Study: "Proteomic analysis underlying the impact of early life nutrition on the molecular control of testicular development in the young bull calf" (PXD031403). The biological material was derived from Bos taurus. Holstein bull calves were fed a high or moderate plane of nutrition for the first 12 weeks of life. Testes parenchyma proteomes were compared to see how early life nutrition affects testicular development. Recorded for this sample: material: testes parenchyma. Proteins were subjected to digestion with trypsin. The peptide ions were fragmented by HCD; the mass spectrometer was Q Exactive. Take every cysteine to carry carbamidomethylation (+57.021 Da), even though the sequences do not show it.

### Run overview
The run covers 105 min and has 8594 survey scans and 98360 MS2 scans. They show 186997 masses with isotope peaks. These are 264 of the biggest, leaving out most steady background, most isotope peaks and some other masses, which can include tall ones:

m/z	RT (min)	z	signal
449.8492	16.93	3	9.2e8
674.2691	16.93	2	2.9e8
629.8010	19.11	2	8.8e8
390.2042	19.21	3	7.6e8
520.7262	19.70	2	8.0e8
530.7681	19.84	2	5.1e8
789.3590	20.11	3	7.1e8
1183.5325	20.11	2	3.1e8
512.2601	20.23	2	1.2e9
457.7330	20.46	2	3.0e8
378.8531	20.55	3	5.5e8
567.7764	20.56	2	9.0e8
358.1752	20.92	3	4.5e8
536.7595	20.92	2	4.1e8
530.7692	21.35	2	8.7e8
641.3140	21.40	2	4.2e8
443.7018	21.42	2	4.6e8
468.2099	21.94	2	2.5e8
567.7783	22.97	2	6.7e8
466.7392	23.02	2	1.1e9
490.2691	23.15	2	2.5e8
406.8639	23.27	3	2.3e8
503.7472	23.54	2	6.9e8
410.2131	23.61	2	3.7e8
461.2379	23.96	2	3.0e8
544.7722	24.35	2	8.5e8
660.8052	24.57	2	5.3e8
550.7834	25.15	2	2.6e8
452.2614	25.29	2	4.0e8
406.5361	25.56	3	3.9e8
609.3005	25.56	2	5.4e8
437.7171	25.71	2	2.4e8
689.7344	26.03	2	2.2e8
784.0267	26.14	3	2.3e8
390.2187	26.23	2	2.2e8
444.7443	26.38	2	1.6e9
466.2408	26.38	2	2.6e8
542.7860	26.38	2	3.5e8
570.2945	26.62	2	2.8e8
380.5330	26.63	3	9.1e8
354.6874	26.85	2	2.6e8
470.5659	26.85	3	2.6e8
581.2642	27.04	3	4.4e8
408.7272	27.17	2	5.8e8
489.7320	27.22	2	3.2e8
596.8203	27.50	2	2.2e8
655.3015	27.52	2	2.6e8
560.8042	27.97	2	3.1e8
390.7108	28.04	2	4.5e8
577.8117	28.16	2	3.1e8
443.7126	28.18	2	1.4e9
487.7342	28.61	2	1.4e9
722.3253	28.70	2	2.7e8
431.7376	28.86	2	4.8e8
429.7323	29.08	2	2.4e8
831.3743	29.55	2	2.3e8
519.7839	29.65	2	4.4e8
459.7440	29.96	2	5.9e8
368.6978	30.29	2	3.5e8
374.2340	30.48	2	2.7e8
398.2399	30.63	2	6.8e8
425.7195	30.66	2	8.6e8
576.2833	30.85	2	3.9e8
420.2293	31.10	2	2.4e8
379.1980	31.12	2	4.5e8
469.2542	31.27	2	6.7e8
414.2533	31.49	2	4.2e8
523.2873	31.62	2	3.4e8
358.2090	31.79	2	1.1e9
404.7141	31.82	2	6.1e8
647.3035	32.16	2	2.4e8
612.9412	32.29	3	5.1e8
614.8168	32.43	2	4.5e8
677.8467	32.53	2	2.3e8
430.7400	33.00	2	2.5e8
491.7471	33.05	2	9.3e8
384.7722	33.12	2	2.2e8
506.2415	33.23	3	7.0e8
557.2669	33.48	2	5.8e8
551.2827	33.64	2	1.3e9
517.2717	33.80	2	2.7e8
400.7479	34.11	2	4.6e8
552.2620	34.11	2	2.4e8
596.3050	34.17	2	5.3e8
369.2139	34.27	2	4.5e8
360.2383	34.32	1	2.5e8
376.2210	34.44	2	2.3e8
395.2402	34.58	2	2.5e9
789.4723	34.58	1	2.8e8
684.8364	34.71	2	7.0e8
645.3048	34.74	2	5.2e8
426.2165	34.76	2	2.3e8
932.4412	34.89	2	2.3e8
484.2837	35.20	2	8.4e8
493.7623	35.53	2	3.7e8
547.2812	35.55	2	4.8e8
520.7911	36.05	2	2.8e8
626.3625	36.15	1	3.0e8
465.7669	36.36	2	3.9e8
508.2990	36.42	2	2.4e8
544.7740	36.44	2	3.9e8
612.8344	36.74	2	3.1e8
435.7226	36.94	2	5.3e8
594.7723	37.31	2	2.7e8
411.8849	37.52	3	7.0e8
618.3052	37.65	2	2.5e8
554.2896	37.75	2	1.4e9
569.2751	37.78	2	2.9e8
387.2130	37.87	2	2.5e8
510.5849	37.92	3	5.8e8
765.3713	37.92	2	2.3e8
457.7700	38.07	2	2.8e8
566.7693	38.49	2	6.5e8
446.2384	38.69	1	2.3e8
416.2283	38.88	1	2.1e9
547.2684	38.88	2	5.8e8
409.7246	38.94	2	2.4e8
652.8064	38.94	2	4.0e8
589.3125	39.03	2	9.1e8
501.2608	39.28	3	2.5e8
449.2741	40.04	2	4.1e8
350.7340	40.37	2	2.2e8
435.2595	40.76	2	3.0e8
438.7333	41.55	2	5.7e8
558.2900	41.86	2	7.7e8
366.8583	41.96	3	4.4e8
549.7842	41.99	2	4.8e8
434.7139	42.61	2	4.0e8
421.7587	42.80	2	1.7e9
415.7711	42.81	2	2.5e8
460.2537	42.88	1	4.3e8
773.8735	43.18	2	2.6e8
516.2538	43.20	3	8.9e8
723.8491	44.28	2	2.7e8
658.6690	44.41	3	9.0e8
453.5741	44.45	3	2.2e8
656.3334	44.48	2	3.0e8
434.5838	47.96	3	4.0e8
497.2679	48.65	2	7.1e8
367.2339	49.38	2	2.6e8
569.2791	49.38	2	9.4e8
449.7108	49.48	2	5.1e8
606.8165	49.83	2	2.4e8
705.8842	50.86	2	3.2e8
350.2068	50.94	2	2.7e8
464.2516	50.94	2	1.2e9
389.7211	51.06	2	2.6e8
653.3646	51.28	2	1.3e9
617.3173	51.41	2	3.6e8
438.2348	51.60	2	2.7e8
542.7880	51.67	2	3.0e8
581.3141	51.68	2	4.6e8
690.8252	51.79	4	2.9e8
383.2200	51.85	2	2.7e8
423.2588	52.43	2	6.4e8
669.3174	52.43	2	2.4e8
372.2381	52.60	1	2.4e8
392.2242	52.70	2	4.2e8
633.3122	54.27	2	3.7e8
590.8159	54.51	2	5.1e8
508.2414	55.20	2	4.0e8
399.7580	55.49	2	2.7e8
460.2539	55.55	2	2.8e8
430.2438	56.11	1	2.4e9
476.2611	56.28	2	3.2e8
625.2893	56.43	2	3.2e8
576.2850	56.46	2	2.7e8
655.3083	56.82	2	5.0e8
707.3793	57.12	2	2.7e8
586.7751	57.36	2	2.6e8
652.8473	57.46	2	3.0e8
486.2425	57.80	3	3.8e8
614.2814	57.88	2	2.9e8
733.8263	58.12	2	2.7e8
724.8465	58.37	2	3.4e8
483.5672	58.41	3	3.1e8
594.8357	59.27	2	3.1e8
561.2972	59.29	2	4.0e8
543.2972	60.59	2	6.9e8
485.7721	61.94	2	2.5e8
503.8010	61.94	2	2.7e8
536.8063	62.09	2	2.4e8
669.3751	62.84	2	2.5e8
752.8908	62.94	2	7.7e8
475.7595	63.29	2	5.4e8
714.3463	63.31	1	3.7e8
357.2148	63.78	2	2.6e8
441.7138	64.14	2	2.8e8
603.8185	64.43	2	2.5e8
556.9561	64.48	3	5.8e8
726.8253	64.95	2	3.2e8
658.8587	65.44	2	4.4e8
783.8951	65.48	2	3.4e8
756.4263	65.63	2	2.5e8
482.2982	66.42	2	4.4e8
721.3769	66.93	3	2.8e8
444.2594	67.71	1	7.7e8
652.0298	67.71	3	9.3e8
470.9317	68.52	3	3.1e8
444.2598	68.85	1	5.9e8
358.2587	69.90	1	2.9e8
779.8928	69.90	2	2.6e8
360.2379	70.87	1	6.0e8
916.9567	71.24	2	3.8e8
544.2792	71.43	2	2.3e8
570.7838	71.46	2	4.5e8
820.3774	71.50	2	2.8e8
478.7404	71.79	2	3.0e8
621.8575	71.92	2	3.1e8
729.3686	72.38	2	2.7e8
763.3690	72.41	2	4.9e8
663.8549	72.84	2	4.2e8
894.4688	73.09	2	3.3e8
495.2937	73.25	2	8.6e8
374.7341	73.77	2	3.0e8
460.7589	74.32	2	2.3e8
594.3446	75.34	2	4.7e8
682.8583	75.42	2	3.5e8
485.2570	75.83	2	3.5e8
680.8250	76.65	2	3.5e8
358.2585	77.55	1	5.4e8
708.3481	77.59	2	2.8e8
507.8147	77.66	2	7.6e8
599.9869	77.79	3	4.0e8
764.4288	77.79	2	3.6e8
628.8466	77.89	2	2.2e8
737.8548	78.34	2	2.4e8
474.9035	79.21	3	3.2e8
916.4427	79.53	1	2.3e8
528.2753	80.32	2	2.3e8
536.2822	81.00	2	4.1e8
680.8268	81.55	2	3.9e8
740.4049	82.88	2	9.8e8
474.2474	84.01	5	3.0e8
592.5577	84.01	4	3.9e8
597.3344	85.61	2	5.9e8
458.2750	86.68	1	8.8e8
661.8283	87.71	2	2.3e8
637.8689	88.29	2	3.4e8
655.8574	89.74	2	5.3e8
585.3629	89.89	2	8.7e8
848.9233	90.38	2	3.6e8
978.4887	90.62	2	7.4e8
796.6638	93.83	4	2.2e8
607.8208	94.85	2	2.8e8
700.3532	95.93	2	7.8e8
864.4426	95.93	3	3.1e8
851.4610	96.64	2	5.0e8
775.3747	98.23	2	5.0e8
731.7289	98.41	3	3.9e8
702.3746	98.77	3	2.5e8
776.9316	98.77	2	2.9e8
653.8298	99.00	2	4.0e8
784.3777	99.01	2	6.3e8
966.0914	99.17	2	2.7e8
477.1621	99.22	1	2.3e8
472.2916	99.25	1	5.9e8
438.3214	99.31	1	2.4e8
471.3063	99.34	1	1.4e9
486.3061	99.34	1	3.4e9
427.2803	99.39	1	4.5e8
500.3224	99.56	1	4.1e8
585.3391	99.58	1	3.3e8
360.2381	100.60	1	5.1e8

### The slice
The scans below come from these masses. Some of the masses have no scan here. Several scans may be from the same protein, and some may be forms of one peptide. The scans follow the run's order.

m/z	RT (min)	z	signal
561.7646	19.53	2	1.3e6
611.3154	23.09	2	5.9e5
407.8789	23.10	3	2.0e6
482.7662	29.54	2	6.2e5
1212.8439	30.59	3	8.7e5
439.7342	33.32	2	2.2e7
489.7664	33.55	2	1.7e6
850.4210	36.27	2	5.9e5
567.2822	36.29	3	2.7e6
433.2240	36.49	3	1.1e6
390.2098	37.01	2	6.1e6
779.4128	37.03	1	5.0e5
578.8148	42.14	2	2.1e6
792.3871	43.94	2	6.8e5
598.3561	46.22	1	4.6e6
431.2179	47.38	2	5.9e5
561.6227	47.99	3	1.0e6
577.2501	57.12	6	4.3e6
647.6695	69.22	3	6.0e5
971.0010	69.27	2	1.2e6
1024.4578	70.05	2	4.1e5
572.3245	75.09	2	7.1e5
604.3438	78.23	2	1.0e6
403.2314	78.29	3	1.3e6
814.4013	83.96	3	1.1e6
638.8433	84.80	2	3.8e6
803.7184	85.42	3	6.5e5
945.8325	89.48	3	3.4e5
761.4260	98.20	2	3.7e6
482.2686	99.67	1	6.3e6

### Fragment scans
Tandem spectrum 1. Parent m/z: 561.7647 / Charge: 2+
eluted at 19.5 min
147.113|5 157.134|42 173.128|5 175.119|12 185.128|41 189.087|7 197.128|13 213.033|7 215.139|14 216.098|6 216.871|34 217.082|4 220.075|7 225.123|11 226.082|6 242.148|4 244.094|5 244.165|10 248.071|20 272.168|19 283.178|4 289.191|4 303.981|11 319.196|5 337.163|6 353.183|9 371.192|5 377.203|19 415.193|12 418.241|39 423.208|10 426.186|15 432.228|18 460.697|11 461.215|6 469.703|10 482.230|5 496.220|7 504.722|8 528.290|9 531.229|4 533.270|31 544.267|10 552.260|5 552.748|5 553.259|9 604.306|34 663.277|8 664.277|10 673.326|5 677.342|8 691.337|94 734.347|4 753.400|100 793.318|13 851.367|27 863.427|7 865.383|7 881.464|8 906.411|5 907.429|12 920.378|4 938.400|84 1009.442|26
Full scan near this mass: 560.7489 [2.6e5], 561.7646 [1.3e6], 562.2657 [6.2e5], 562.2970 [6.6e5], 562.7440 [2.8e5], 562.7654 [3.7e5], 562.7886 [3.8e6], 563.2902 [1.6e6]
Peptide: LASCSADGSVR, confident, 99%
From: Striatin-4 (STRN4, A0A3Q1NM68)
Identified fragments:
157.134 → a2
175.119 → y1
185.128 → b2
220.075 → internal SC-CO
244.094 → internal ADG
244.165 → a3
248.071 → internal SC
337.163 → y7-H2O(2+)
418.241 → y4
426.186 → y8(2+)
460.697 → y9-H2O(2+)
469.703 → y9(2+)
496.220 → y10-H2O(2+)
533.270 → y5
604.306 → y6
673.326 → y7-H2O
691.337 → y7
851.367 → y8
938.400 → y9
1009.442 → y10

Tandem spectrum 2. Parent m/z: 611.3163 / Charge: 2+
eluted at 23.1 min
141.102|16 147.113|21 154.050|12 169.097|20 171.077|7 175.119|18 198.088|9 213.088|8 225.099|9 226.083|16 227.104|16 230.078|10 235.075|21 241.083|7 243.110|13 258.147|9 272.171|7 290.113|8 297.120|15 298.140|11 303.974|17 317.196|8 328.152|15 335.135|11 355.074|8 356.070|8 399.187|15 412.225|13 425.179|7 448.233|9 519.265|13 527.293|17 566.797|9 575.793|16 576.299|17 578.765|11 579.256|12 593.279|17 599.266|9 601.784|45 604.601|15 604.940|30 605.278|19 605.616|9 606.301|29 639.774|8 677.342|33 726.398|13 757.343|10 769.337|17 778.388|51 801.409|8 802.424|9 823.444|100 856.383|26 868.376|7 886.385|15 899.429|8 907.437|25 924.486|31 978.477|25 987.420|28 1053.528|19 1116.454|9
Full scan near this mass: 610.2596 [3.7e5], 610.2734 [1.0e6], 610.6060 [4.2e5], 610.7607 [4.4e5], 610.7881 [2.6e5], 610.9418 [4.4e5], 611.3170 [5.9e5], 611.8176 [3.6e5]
Peptide: APETPAQGPTPR, confident, 99%
From: Acyl-CoA (8-3)-desaturase (FADS1, A0A3Q1N8B0)
Identified fragments:
141.102 → a2
169.097 → b2
175.119 → y1
272.171 → y2
298.140 → b3
328.152 → internal PET
399.187 → b4
412.225 → y8(2+)
527.293 → y5
566.797 → y11-H2O(2+)
575.793 → y11(2+)
576.299 → y11(2+) M+1
726.398 → y7
823.444 → y8
924.486 → y9
1053.528 → y10

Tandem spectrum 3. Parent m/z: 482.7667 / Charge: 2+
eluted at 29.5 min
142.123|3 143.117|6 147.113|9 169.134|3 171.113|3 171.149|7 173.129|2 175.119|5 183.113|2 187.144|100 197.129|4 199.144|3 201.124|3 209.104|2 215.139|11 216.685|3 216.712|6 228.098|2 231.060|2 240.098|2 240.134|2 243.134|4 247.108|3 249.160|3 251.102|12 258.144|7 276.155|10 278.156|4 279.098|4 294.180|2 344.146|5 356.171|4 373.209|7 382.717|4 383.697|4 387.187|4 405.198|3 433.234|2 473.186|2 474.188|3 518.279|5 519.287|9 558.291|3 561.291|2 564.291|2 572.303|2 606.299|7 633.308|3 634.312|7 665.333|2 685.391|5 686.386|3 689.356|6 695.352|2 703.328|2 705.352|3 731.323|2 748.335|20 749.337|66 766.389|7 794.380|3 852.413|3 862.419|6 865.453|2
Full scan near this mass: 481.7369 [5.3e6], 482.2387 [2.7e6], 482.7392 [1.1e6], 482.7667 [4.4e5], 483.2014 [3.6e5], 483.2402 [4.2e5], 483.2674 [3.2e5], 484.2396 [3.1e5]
Peptide: VVAHFYTK, probable, 90%
From: U8 snoRNA-decapping enzyme (NUDT16, A1A4Q9)
Identified fragments:
147.113 → y1
171.149 → a2
199.144 → b2
383.697 → y6(2+)
433.234 → y7(2+)
558.291 → y4
695.352 → y5
766.389 → y6
865.453 → y7
Another precursor seems to contribute: TIDDLEEK, 2+, precursor 481.74. Ions: b2 215.139, y2 276.155, y3 405.198, y4 518.279, y5 633.308, y6 748.335

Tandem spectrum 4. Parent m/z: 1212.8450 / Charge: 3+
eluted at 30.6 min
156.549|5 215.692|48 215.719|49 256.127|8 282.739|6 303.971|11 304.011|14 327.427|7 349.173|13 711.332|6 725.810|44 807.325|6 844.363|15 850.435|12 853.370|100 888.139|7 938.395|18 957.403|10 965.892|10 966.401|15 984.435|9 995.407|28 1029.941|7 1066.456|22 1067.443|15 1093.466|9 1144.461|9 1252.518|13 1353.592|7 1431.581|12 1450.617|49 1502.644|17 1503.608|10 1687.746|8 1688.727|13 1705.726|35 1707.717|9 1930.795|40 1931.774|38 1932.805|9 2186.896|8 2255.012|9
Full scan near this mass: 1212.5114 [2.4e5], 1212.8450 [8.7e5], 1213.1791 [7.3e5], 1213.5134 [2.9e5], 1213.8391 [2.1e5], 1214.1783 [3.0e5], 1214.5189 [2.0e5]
Peptide: AHTGLSSNSECGTEAGQGGEPGTPTGEAGPSCSSASDK selected as M+1, probable, 90%
From: Protein phosphatase 1G (PPM1G, P79126)
Identified fragments:
256.127 → internal PGT
349.173 → y3
725.810 → y15(2+)
844.363 → b17(2+)
853.370 → y18(2+)
938.395 → y9
965.892 → b20(2+)
966.401 → y21-NH3(2+)
984.435 → b10
995.407 → y10
1029.941 → y22-H2O(2+)
1066.456 → y11
1067.443 → y23(2+)
1093.466 → b23(2+)
1144.461 → b11
1252.518 → y13
1431.581 → b14
1450.617 → y15
1502.644 → b15
1687.746 → y18-H2O
1688.727 → y18-NH3
1705.726 → y18
1930.795 → b20
1931.774 → y21-NH3
2186.896 → y24-H2O

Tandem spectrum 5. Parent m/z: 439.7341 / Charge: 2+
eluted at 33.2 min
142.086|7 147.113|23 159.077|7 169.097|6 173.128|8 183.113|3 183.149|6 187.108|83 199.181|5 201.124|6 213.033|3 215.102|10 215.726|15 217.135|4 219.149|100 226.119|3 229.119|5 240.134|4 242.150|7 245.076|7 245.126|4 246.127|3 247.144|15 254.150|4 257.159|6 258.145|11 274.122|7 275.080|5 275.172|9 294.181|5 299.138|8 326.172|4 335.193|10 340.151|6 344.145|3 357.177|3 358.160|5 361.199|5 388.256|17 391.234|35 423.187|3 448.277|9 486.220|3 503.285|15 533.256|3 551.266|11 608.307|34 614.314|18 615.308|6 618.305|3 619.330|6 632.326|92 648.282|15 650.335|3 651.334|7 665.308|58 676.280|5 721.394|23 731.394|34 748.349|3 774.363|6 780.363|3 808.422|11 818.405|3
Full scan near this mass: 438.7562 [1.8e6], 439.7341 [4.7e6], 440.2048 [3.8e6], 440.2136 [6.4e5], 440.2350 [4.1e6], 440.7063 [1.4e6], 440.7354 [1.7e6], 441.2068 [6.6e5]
Peptide: DELINFK, possible, 55%
From: Sorting nexin-5 (SNX5, Q3ZBM5), if the peptide is right
Identified fragments:
147.113 → y1
245.076 → b2
294.181 → y2
340.151 → b3-H2O
358.160 → b3

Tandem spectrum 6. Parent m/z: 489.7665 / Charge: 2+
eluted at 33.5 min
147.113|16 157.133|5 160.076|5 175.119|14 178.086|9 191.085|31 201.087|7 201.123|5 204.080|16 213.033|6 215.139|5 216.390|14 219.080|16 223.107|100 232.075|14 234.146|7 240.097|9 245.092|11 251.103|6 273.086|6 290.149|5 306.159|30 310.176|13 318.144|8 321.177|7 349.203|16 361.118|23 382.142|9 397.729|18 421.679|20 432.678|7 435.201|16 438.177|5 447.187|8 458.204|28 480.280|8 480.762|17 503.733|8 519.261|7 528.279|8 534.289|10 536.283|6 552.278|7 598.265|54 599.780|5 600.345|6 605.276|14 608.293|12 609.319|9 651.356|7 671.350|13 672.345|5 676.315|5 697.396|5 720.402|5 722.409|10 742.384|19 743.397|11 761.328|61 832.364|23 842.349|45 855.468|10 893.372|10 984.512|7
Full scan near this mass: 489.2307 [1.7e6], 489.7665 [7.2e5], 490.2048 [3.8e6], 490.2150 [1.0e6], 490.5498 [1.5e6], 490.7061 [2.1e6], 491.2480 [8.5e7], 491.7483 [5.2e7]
Peptide: QQLEAVYK, probable, 90%
From: Activating transcription factor 7 interacting protein (ATF7IP, A0A3Q1M7L9)
Identified fragments:
147.113 → y1
240.097 → b2-NH3
310.176 → y2
480.280 → y4
480.762 → prec-H2O(2+)
552.278 → b5-H2O
609.319 → y5
722.409 → y6
Another precursor seems to contribute: M(+15.99)AYYEMR, 2+, precursor 490.20. Ions: y1 175.119, b2 219.080, y2 306.159, b3 382.142, y3 435.201, y4 598.265, y5 761.328, y6 832.364

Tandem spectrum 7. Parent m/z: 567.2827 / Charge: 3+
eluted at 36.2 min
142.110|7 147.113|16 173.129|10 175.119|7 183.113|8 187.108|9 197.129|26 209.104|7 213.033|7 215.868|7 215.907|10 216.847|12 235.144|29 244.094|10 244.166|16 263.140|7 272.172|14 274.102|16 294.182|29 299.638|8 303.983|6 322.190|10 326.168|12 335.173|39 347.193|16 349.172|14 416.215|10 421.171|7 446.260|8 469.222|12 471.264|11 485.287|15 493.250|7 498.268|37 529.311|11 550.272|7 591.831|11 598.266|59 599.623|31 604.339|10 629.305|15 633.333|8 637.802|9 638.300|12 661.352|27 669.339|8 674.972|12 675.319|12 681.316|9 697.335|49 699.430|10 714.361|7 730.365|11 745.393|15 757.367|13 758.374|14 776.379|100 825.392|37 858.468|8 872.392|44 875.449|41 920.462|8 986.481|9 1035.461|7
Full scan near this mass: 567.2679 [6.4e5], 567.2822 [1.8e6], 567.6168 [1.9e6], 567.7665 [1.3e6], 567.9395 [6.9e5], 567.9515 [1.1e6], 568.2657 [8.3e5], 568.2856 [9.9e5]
Peptide: AHLM(+15.99)EVQVN(+0.98)GGTVAEK, confident, 99%
From: Large ribosomal subunit protein uL3 (RPL3, P39872)
Identified fragments:
147.113 → y1
209.104 → b2
299.638 → b5(2+)
322.190 → b3
347.193 → y3
349.172 → b6(2+)
446.260 → y4
469.222 → b4
493.250 → y10-H2O(2+)
598.266 → b5
604.339 → y6
633.333 → b6-CH4SO
661.352 → y7
669.339 → a6
681.316 → y13-NH3(2+)
697.335 → b6
758.374 → y8-H2O
776.379 → y8
825.392 → b7
875.449 → y9
986.481 → y10-NH3

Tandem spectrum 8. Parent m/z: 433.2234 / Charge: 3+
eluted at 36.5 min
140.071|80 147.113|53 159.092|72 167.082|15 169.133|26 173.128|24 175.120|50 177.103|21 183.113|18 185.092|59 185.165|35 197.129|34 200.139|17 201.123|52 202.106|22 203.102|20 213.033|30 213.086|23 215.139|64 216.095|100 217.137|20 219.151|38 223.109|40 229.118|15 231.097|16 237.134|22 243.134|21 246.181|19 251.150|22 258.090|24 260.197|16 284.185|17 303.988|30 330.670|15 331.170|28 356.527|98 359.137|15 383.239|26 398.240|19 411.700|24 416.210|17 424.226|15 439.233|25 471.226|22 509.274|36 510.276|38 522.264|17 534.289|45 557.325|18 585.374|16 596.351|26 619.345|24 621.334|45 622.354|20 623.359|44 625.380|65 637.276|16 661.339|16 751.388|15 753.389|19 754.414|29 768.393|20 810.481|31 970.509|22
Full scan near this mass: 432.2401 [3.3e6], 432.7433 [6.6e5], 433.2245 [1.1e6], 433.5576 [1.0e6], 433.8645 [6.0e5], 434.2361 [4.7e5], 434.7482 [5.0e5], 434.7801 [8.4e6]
Peptide: ETPCTLNVHVK, probable, 90%
From: Activating transcription factor 7 interacting protein (ATF7IP, A0A3Q1M7L9)
Identified fragments:
147.113 → y1
203.102 → a2
213.086 → b2-H2O
231.097 → b2
246.181 → y2
356.527 → y9(3+)
383.239 → y3
534.289 → y9(2+)
596.351 → y5
810.481 → y7
970.509 → y8

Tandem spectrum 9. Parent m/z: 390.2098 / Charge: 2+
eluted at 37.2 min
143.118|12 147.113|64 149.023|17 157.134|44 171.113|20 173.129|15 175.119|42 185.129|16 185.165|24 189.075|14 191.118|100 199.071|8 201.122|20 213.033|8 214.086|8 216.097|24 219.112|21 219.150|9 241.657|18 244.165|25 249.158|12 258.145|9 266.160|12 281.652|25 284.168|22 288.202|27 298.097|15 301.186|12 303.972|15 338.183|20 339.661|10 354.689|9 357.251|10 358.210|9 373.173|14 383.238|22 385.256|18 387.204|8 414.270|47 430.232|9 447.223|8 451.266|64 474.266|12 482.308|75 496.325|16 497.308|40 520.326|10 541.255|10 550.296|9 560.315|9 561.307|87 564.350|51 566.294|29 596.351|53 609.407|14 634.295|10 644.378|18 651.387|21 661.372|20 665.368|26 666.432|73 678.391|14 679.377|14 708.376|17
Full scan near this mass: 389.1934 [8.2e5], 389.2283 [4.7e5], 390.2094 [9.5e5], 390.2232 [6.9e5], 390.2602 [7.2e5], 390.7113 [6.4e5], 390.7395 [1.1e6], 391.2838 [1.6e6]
Peptide: AFM(+15.99)GPLK, confident, 99%
From: Large ribosomal subunit protein uL3 (RPL3, P39872)
Identified fragments:
147.113 → y1
191.118 → a2
219.112 → b2
354.689 → y6(2+)
357.251 → y3
358.210 → prec-CH4SO(2+)
414.270 → y4
497.308 → y5-CH4SO
561.307 → y5
644.378 → y6-CH4SO
708.376 → y6

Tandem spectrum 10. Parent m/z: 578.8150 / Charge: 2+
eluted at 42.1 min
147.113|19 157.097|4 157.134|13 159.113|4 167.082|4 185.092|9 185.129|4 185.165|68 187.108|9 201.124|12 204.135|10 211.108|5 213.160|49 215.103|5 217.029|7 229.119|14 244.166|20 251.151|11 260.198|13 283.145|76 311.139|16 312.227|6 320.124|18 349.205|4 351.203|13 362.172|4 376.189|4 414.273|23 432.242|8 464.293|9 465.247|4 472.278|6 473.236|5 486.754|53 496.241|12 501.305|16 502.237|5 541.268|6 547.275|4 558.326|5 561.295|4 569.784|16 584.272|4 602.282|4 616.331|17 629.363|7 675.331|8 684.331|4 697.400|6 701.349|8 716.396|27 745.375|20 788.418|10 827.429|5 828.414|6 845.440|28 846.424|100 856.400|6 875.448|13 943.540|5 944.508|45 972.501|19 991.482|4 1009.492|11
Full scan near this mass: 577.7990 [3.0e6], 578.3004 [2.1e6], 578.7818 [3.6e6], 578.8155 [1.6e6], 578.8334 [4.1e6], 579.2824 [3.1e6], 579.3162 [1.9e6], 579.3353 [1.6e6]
Peptide: ALPSIQDSPTK, confident, 98%
From: Dolichyl-phosphate beta-glucosyltransferase (ALG5, A0AAA9RXW3)
Identified fragments:
147.113 → y1
157.134 → a2
185.129 → b2
351.203 → b4-H2O
432.242 → y4
486.754 → y9(2+)
547.275 → y5
675.331 → y6
788.418 → y7
875.448 → y8
972.501 → y9

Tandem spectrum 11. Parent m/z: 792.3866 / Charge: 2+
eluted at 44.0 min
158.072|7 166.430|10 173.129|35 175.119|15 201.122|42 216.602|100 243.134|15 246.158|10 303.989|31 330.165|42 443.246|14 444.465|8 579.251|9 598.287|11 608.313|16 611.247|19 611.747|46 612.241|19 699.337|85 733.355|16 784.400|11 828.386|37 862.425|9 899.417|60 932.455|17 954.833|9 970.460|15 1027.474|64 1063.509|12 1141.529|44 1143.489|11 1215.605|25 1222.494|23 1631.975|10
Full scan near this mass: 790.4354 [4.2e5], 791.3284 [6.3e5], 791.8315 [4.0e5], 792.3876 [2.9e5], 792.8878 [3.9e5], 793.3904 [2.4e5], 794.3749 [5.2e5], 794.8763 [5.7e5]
Peptide: SLELNGAAEPSEGGPR, confident, 99%
From: Striatin-4 (STRN4, A0A3Q1NM68)
Identified fragments:
173.129 → a2
175.119 → y1
201.122 → b2
243.134 → internal LE
330.165 → b3
443.246 → b4
699.337 → y7
828.386 → y8
899.417 → y9
970.460 → y10
1027.474 → y11
1141.529 → y12

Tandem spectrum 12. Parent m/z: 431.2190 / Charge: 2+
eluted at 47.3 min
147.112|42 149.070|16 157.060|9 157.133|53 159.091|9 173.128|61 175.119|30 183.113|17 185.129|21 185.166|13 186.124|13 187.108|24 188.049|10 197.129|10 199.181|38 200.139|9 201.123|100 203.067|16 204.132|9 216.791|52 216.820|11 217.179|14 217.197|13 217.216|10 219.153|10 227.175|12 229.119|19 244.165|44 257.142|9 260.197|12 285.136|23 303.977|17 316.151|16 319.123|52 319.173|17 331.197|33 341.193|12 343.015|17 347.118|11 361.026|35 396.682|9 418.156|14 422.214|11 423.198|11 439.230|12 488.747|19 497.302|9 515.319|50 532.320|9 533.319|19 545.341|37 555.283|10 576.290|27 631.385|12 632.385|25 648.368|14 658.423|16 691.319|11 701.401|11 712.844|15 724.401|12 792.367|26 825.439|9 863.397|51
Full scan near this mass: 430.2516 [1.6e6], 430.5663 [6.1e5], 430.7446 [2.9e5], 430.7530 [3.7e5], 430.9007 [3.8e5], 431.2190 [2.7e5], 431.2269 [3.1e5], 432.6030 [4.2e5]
Peptide: CWALSPK, confident, 99%
From: Inactive tyrosine-protein kinase 7 (PTK7, A0AAA9SE56)
Identified fragments:
147.112 → y1
159.091 → Imm-W
244.165 → y2
319.123 → a2
331.197 → y3
347.118 → b2
418.156 → b3
422.214 → prec-H2O(2+)
497.302 → y5-H2O
515.319 → y5
701.401 → y6

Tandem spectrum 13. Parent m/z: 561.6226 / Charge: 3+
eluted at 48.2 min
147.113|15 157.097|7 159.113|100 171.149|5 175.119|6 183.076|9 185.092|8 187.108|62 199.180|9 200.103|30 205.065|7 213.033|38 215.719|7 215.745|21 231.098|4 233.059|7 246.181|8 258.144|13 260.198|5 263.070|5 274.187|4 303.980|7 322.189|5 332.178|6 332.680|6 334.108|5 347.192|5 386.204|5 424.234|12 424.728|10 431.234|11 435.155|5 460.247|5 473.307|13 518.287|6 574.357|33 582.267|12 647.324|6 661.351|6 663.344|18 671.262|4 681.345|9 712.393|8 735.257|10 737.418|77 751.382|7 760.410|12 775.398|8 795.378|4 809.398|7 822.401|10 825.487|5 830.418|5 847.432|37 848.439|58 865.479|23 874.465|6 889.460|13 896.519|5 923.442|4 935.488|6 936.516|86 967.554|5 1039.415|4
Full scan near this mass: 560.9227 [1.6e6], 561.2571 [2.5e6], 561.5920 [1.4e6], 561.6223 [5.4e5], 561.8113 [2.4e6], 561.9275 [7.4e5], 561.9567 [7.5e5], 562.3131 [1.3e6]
Relative to scan 7, this peptide measures about 16.98 Da lighter. Shared peaks include that scan's b3, y1, y3 and y7.
Peptide: AHLMEVQVNGGTVAEK, probable, 90%
From: Large ribosomal subunit protein uL3 (RPL3, P39872)
Identified fragments:
147.113 → y1
258.144 → y2-H2O
322.189 → b3
347.192 → y3
582.267 → b5
661.351 → y7
681.345 → b6
775.398 → y8
809.398 → b7
874.465 → y9

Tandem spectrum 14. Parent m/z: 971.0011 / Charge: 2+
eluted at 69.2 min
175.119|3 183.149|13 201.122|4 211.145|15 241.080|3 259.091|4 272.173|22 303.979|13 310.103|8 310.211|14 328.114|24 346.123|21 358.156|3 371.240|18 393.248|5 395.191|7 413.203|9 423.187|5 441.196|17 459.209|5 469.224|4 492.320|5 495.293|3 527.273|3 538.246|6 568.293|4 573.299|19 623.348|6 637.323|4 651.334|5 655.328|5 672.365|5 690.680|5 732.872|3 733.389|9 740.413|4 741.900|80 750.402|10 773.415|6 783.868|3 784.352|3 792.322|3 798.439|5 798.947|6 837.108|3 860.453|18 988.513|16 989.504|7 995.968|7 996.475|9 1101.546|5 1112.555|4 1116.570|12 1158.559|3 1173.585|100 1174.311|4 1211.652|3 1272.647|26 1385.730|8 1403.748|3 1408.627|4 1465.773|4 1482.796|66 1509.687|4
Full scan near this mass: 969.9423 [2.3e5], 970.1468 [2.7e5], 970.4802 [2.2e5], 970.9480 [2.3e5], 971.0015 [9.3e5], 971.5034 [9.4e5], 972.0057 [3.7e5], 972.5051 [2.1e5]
Peptide: EESLPLVGQQSTVSDVPR, confident, 99%
From: Fibronectin (FN1, P07589)
Identified fragments:
175.119 → y1
183.149 → internal LP-CO
201.122 → internal SL
211.145 → internal LP
241.080 → b2-H2O
259.091 → b2
272.173 → y2
310.211 → internal PLV
328.114 → b3-H2O
346.123 → b3
371.240 → y3
441.196 → b4-H2O
459.209 → b4
495.293 → internal PLVGQ
538.246 → b5-H2O
573.299 → y5
623.348 → internal PLVGQQ
651.334 → b6-H2O
655.328 → y6-NH3
672.365 → y6
733.389 → y14-NH3(2+)
741.900 → y14(2+)
750.402 → b7-H2O
773.415 → y7
798.439 → y15(2+)
798.947 → y15(2+) M+1
860.453 → y8
988.513 → y9
1116.570 → y10
1173.585 → y11
1272.647 → y12
1385.730 → y13
1465.773 → y14-NH3
1482.796 → y14

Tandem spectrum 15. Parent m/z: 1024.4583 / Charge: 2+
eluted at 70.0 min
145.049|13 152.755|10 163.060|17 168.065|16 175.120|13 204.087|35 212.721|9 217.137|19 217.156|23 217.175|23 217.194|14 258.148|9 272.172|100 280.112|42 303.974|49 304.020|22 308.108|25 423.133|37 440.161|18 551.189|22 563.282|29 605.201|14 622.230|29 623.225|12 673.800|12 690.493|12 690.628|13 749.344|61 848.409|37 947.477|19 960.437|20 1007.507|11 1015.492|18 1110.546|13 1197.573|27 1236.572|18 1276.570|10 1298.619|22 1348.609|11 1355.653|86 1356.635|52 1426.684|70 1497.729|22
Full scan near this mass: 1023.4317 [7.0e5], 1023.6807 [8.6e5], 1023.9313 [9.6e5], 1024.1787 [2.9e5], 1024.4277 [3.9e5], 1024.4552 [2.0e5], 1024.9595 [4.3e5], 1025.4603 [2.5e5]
Peptide: CFDQAAGTSYVVGETWEK, confident, 99%
From: Fibronectin (FN1, P07589)
Identified fragments:
258.148 → y2-H2O
280.112 → a2
308.108 → b2
423.133 → b3
551.189 → b4
563.282 → y4
605.201 → b5-NH3
622.230 → b5
749.344 → y6
848.409 → y7
947.477 → y8
1110.546 → y9
1197.573 → y10
1298.619 → y11
1355.653 → y12
1426.684 → y13
1497.729 → y14

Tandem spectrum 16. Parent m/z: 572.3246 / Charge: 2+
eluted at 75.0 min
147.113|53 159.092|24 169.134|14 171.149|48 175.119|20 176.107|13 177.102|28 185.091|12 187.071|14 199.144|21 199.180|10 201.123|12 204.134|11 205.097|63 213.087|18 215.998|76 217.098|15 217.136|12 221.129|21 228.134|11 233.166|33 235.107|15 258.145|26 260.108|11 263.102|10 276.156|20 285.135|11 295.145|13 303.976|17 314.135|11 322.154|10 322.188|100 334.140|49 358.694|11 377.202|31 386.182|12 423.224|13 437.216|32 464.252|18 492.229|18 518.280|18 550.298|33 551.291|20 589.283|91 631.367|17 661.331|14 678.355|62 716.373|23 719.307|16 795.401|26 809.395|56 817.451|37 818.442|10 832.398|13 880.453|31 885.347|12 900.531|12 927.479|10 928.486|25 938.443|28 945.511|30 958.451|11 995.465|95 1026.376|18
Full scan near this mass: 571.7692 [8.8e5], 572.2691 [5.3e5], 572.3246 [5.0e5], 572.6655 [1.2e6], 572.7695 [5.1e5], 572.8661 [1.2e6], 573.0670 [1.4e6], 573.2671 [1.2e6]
Peptide: VVQWLLEEK, confident, 99%
From: Activating transcription factor 7 interacting protein (ATF7IP, A0A3Q1M7L9)
Identified fragments:
147.113 → y1
159.092 → Imm-W
171.149 → a2
199.144 → b2
258.145 → y2-H2O
276.156 → y2
464.252 → y7-H2O(2+)
518.280 → y4
631.367 → y5
817.451 → y6
928.486 → y7-NH3
945.511 → y7
Another precursor seems to contribute: FGEMQLDFR, 2+, precursor 571.77. Ions: y1 175.119, b2 205.097, y2 322.188, b3 334.140, y3 437.216, y4 550.298, y5 678.355, y6 809.395, y7 938.443, y8 995.465

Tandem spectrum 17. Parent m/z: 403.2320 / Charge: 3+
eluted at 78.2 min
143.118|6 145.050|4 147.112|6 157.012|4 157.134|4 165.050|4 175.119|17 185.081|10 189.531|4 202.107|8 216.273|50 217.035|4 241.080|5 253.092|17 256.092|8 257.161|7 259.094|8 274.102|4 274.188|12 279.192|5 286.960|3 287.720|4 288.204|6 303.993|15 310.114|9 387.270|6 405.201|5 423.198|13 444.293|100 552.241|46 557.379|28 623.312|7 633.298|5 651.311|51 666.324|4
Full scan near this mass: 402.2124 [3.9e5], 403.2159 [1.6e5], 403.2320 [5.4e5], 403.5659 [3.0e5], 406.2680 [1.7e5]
Peptide: DHGLEVLGLVR, confident, 99%
From: U8 snoRNA-decapping enzyme (NUDT16, A1A4Q9)
Identified fragments:
175.119 → y1
253.092 → b2
257.161 → y2-NH3
274.188 → y2
279.192 → y5(2+)
310.114 → b3
387.270 → y3
423.198 → b4
444.293 → y4
552.241 → b5
557.379 → y5
623.312 → a6
633.298 → b6-H2O
651.311 → b6

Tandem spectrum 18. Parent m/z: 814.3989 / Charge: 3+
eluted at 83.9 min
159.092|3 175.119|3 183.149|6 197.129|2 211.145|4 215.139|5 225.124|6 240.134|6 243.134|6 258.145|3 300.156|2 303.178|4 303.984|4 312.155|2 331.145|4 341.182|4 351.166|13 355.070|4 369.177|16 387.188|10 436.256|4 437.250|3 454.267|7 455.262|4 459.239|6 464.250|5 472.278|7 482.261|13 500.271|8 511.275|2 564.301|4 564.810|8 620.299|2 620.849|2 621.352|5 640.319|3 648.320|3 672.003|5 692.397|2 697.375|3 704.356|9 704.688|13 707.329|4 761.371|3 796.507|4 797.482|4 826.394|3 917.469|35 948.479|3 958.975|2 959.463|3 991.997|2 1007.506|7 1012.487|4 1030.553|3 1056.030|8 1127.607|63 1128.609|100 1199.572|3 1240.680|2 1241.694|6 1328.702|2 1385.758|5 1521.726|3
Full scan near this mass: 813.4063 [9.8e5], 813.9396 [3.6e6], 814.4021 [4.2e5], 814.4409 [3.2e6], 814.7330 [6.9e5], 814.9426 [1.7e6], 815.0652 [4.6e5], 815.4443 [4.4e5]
Peptide: VACPPPQGLPEPSVWWEHAGAR, probable, 90%
From: Inactive tyrosine-protein kinase 7 (PTK7, A0AAA9SE56)
Identified fragments:
159.092 → Imm-W
175.119 → y1
303.178 → y3
331.145 → b3
511.275 → y5
640.319 → y6
648.320 → y11(2+)
704.356 → y19(3+)
704.688 → y19(3+) M+1
761.371 → y13(2+)
826.394 → y7
958.975 → y17(2+)
1007.506 → y18(2+)
1012.487 → y8
1056.030 → y19(2+)
1521.726 → y13
Another precursor seems to contribute: ELGSLPLPLSTSEQR, 2+, precursor 813.94. Ions: b2 243.134, b3 300.156, b4 387.188, b5 500.271, y5 620.299, y8 917.469, y9 1030.553, y10 1127.607

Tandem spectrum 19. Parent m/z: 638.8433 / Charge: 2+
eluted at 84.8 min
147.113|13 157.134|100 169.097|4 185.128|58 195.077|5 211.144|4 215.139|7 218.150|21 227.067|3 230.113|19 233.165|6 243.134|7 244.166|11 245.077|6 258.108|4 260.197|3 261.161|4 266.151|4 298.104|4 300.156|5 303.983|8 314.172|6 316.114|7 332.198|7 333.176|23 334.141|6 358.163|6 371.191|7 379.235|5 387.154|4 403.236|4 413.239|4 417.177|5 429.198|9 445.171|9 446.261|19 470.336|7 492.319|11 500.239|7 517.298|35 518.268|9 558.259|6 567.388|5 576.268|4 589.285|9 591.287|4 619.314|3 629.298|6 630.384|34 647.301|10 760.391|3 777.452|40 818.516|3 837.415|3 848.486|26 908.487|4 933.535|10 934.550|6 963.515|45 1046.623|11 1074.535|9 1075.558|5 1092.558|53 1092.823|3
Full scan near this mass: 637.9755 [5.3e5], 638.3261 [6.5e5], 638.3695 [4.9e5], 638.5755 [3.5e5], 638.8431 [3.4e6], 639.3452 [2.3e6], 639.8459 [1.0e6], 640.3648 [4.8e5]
Peptide: ALEDAFLAIDAK, confident, 99%
From: Protein phosphatase 1G (PPM1G, P79126)
Identified fragments:
147.113 → y1
157.134 → a2
185.128 → b2
215.139 → internal LE-CO
218.150 → y2
227.067 → internal ED-H2O
233.165 → internal FL-CO
243.134 → internal LE
245.077 → internal ED
261.161 → internal FL
298.104 → internal EDA-H2O
300.156 → internal AID
314.172 → b3
316.114 → internal EDA
332.198 → internal AFL
333.176 → y3
334.141 → internal DAF
358.163 → internal LED
371.191 → internal AIDA
403.236 → internal AFLA
413.239 → internal LAID
429.198 → b4
446.261 → y4
500.239 → b5
517.298 → y5
629.298 → b6-H2O
630.384 → y6
647.301 → b6
760.391 → b7
777.452 → y7
848.486 → y8
963.515 → y9
1092.558 → y10

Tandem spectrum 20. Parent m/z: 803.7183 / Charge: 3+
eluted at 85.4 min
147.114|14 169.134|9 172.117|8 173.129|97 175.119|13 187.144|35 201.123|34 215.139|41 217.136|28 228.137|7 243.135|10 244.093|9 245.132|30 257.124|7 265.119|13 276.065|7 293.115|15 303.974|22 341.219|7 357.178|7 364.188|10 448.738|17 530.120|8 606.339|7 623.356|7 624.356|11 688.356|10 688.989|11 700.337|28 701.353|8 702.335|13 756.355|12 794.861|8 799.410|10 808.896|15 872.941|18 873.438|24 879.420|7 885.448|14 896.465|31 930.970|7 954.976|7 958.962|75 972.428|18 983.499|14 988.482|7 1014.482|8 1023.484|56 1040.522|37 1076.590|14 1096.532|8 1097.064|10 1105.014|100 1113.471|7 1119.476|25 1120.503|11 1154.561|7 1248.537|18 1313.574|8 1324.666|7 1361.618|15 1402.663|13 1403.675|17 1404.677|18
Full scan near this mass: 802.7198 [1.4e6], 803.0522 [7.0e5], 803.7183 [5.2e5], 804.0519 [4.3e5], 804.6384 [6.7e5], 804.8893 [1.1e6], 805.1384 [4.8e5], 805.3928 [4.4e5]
Peptide: SIYEGDESFRELSPVSFQYR, confident, 99%
From: RWD domain containing 4 (RWDD4, Q08DZ6)
Identified fragments:
173.129 → a2
175.119 → y1
201.123 → b2
215.139 → internal EL-CO
243.135 → internal EL
265.119 → internal YE-CO
293.115 → internal YE
364.188 → b3
448.738 → y7(2+)
700.337 → y5
799.410 → y6
872.941 → y14(2+)
873.438 → y14(2+) M+1
896.465 → y7
958.962 → y16(2+)
983.499 → y8
1014.482 → y17-H2O(2+)
1023.484 → y17(2+)
1105.014 → y18(2+)
1313.574 → b11

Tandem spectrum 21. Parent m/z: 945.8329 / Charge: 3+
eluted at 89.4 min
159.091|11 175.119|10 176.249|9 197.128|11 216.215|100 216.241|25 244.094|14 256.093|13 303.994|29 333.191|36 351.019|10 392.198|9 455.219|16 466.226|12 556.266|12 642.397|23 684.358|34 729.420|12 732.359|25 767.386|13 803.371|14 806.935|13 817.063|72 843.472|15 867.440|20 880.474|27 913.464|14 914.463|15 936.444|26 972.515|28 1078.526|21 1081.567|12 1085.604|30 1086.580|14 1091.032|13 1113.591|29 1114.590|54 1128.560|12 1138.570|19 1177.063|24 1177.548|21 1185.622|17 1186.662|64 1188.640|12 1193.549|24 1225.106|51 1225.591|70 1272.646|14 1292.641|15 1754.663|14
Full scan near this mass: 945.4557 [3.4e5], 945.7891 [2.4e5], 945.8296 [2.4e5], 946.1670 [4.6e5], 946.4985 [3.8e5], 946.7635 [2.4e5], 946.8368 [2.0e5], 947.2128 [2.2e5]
Peptide: KPELSEPVSNGPVESVTLENSPLVWK, probable, 90%
From: Striatin-4 (STRN4, A0A3Q1NM68)
Identified fragments:
159.091 → Imm-W
333.191 → y2
642.397 → y5
684.358 → b6
729.420 → y6
732.359 → b14(2+)
767.386 → b15-NH3(2+)
843.472 → y7
867.440 → b17-NH3(2+)
880.474 → b8
972.515 → y8
1081.567 → b10
1085.604 → y9
1138.570 → b11
1186.662 → y10

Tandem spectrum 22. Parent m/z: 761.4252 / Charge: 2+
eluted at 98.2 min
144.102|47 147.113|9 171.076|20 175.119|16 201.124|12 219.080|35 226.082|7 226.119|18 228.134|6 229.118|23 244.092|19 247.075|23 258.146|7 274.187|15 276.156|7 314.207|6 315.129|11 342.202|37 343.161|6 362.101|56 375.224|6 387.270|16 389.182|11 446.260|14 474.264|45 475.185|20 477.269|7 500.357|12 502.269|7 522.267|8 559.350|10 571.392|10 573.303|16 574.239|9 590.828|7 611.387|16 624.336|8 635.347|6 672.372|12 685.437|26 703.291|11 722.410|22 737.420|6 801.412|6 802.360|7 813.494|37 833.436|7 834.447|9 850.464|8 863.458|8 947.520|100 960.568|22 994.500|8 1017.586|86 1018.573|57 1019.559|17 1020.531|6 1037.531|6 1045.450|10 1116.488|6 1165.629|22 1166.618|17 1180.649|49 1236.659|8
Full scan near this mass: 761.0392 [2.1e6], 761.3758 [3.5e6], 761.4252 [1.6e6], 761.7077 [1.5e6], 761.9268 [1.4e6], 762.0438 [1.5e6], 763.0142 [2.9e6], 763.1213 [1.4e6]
Peptide: no peptide assigned

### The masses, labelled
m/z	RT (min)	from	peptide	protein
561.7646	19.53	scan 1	LASCSADGSVR	STRN4
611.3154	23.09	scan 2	APETPAQGPTPR	FADS1
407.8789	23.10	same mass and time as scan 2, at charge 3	APETPAQGPTPR	FADS1
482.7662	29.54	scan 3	VVAHFYTK	NUDT16
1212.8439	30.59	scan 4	AHTGLSSNSECGTEAGQGGEPGTPTGEAGPSCSSASDK selected as M+1	PPM1G
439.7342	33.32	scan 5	DELINFK (uncertain)	SNX5, if the peptide is right
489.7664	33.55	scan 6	QQLEAVYK	ATF7IP
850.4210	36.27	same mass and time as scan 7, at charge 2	AHLM(+15.99)EVQVN(+0.98)GGTVAEK	RPL3
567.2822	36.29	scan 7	AHLM(+15.99)EVQVN(+0.98)GGTVAEK	RPL3
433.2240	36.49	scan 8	ETPCTLNVHVK	ATF7IP
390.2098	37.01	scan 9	AFM(+15.99)GPLK	RPL3
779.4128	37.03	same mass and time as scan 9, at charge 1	AFM(+15.99)GPLK	RPL3
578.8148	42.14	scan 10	ALPSIQDSPTK	ALG5
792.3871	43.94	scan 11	SLELNGAAEPSEGGPR	STRN4
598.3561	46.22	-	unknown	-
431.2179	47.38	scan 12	CWALSPK	PTK7
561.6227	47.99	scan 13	AHLMEVQVNGGTVAEK	RPL3
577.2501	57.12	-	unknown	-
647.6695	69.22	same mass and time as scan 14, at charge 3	EESLPLVGQQSTVSDVPR	FN1
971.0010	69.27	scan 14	EESLPLVGQQSTVSDVPR	FN1
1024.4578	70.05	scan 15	CFDQAAGTSYVVGETWEK	FN1
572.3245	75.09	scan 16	VVQWLLEEK	ATF7IP
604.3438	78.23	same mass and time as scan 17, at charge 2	DHGLEVLGLVR	NUDT16
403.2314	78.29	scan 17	DHGLEVLGLVR	NUDT16
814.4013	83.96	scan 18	VACPPPQGLPEPSVWWEHAGAR	PTK7
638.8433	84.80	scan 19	ALEDAFLAIDAK	PPM1G
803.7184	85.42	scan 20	SIYEGDESFRELSPVSFQYR	RWDD4
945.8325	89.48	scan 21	KPELSEPVSNGPVESVTLENSPLVWK	STRN4
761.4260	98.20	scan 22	unknown	-
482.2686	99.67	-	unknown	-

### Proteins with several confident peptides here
- Scans 1, 11 and 21: 3 peptides of Striatin-4 (STRN4, A0A3Q1NM68). These scans cover residues 148-173, 207-222 and 567-577 of its 883 residues.
- Scans 3 and 17: 2 peptides of U8 snoRNA-decapping enzyme (NUDT16, A1A4Q9). These scans cover residues 106-113 and 132-142 of its 195 residues.
- Scans 4 and 19: 2 peptides of Protein phosphatase 1G (PPM1G, P79126). These scans cover residues 93-104 and 210-247 of its 543 residues.
- Scans 6, 8 and 16: 3 peptides of Activating transcription factor 7 interacting protein (ATF7IP, A0A3Q1M7L9). These scans cover residues 24-31, 90-100 and 571-579 of its 1252 residues.
- Scans 7, 9 and 13: 2 peptides of Large ribosomal subunit protein uL3 (RPL3, P39872). These scans cover residues 178-193 and 387-393 of its 403 residues.
- Scans 12 and 18: 2 peptides of Inactive tyrosine-protein kinase 7 (PTK7, A0AAA9SE56). These scans cover residues 347-368 and 1049-1055 of its 1076 residues.
- Scans 14 and 15: 2 peptides of Fibronectin (FN1, P07589). These scans cover residues 187-204 and 1527-1544 of its 2478 residues.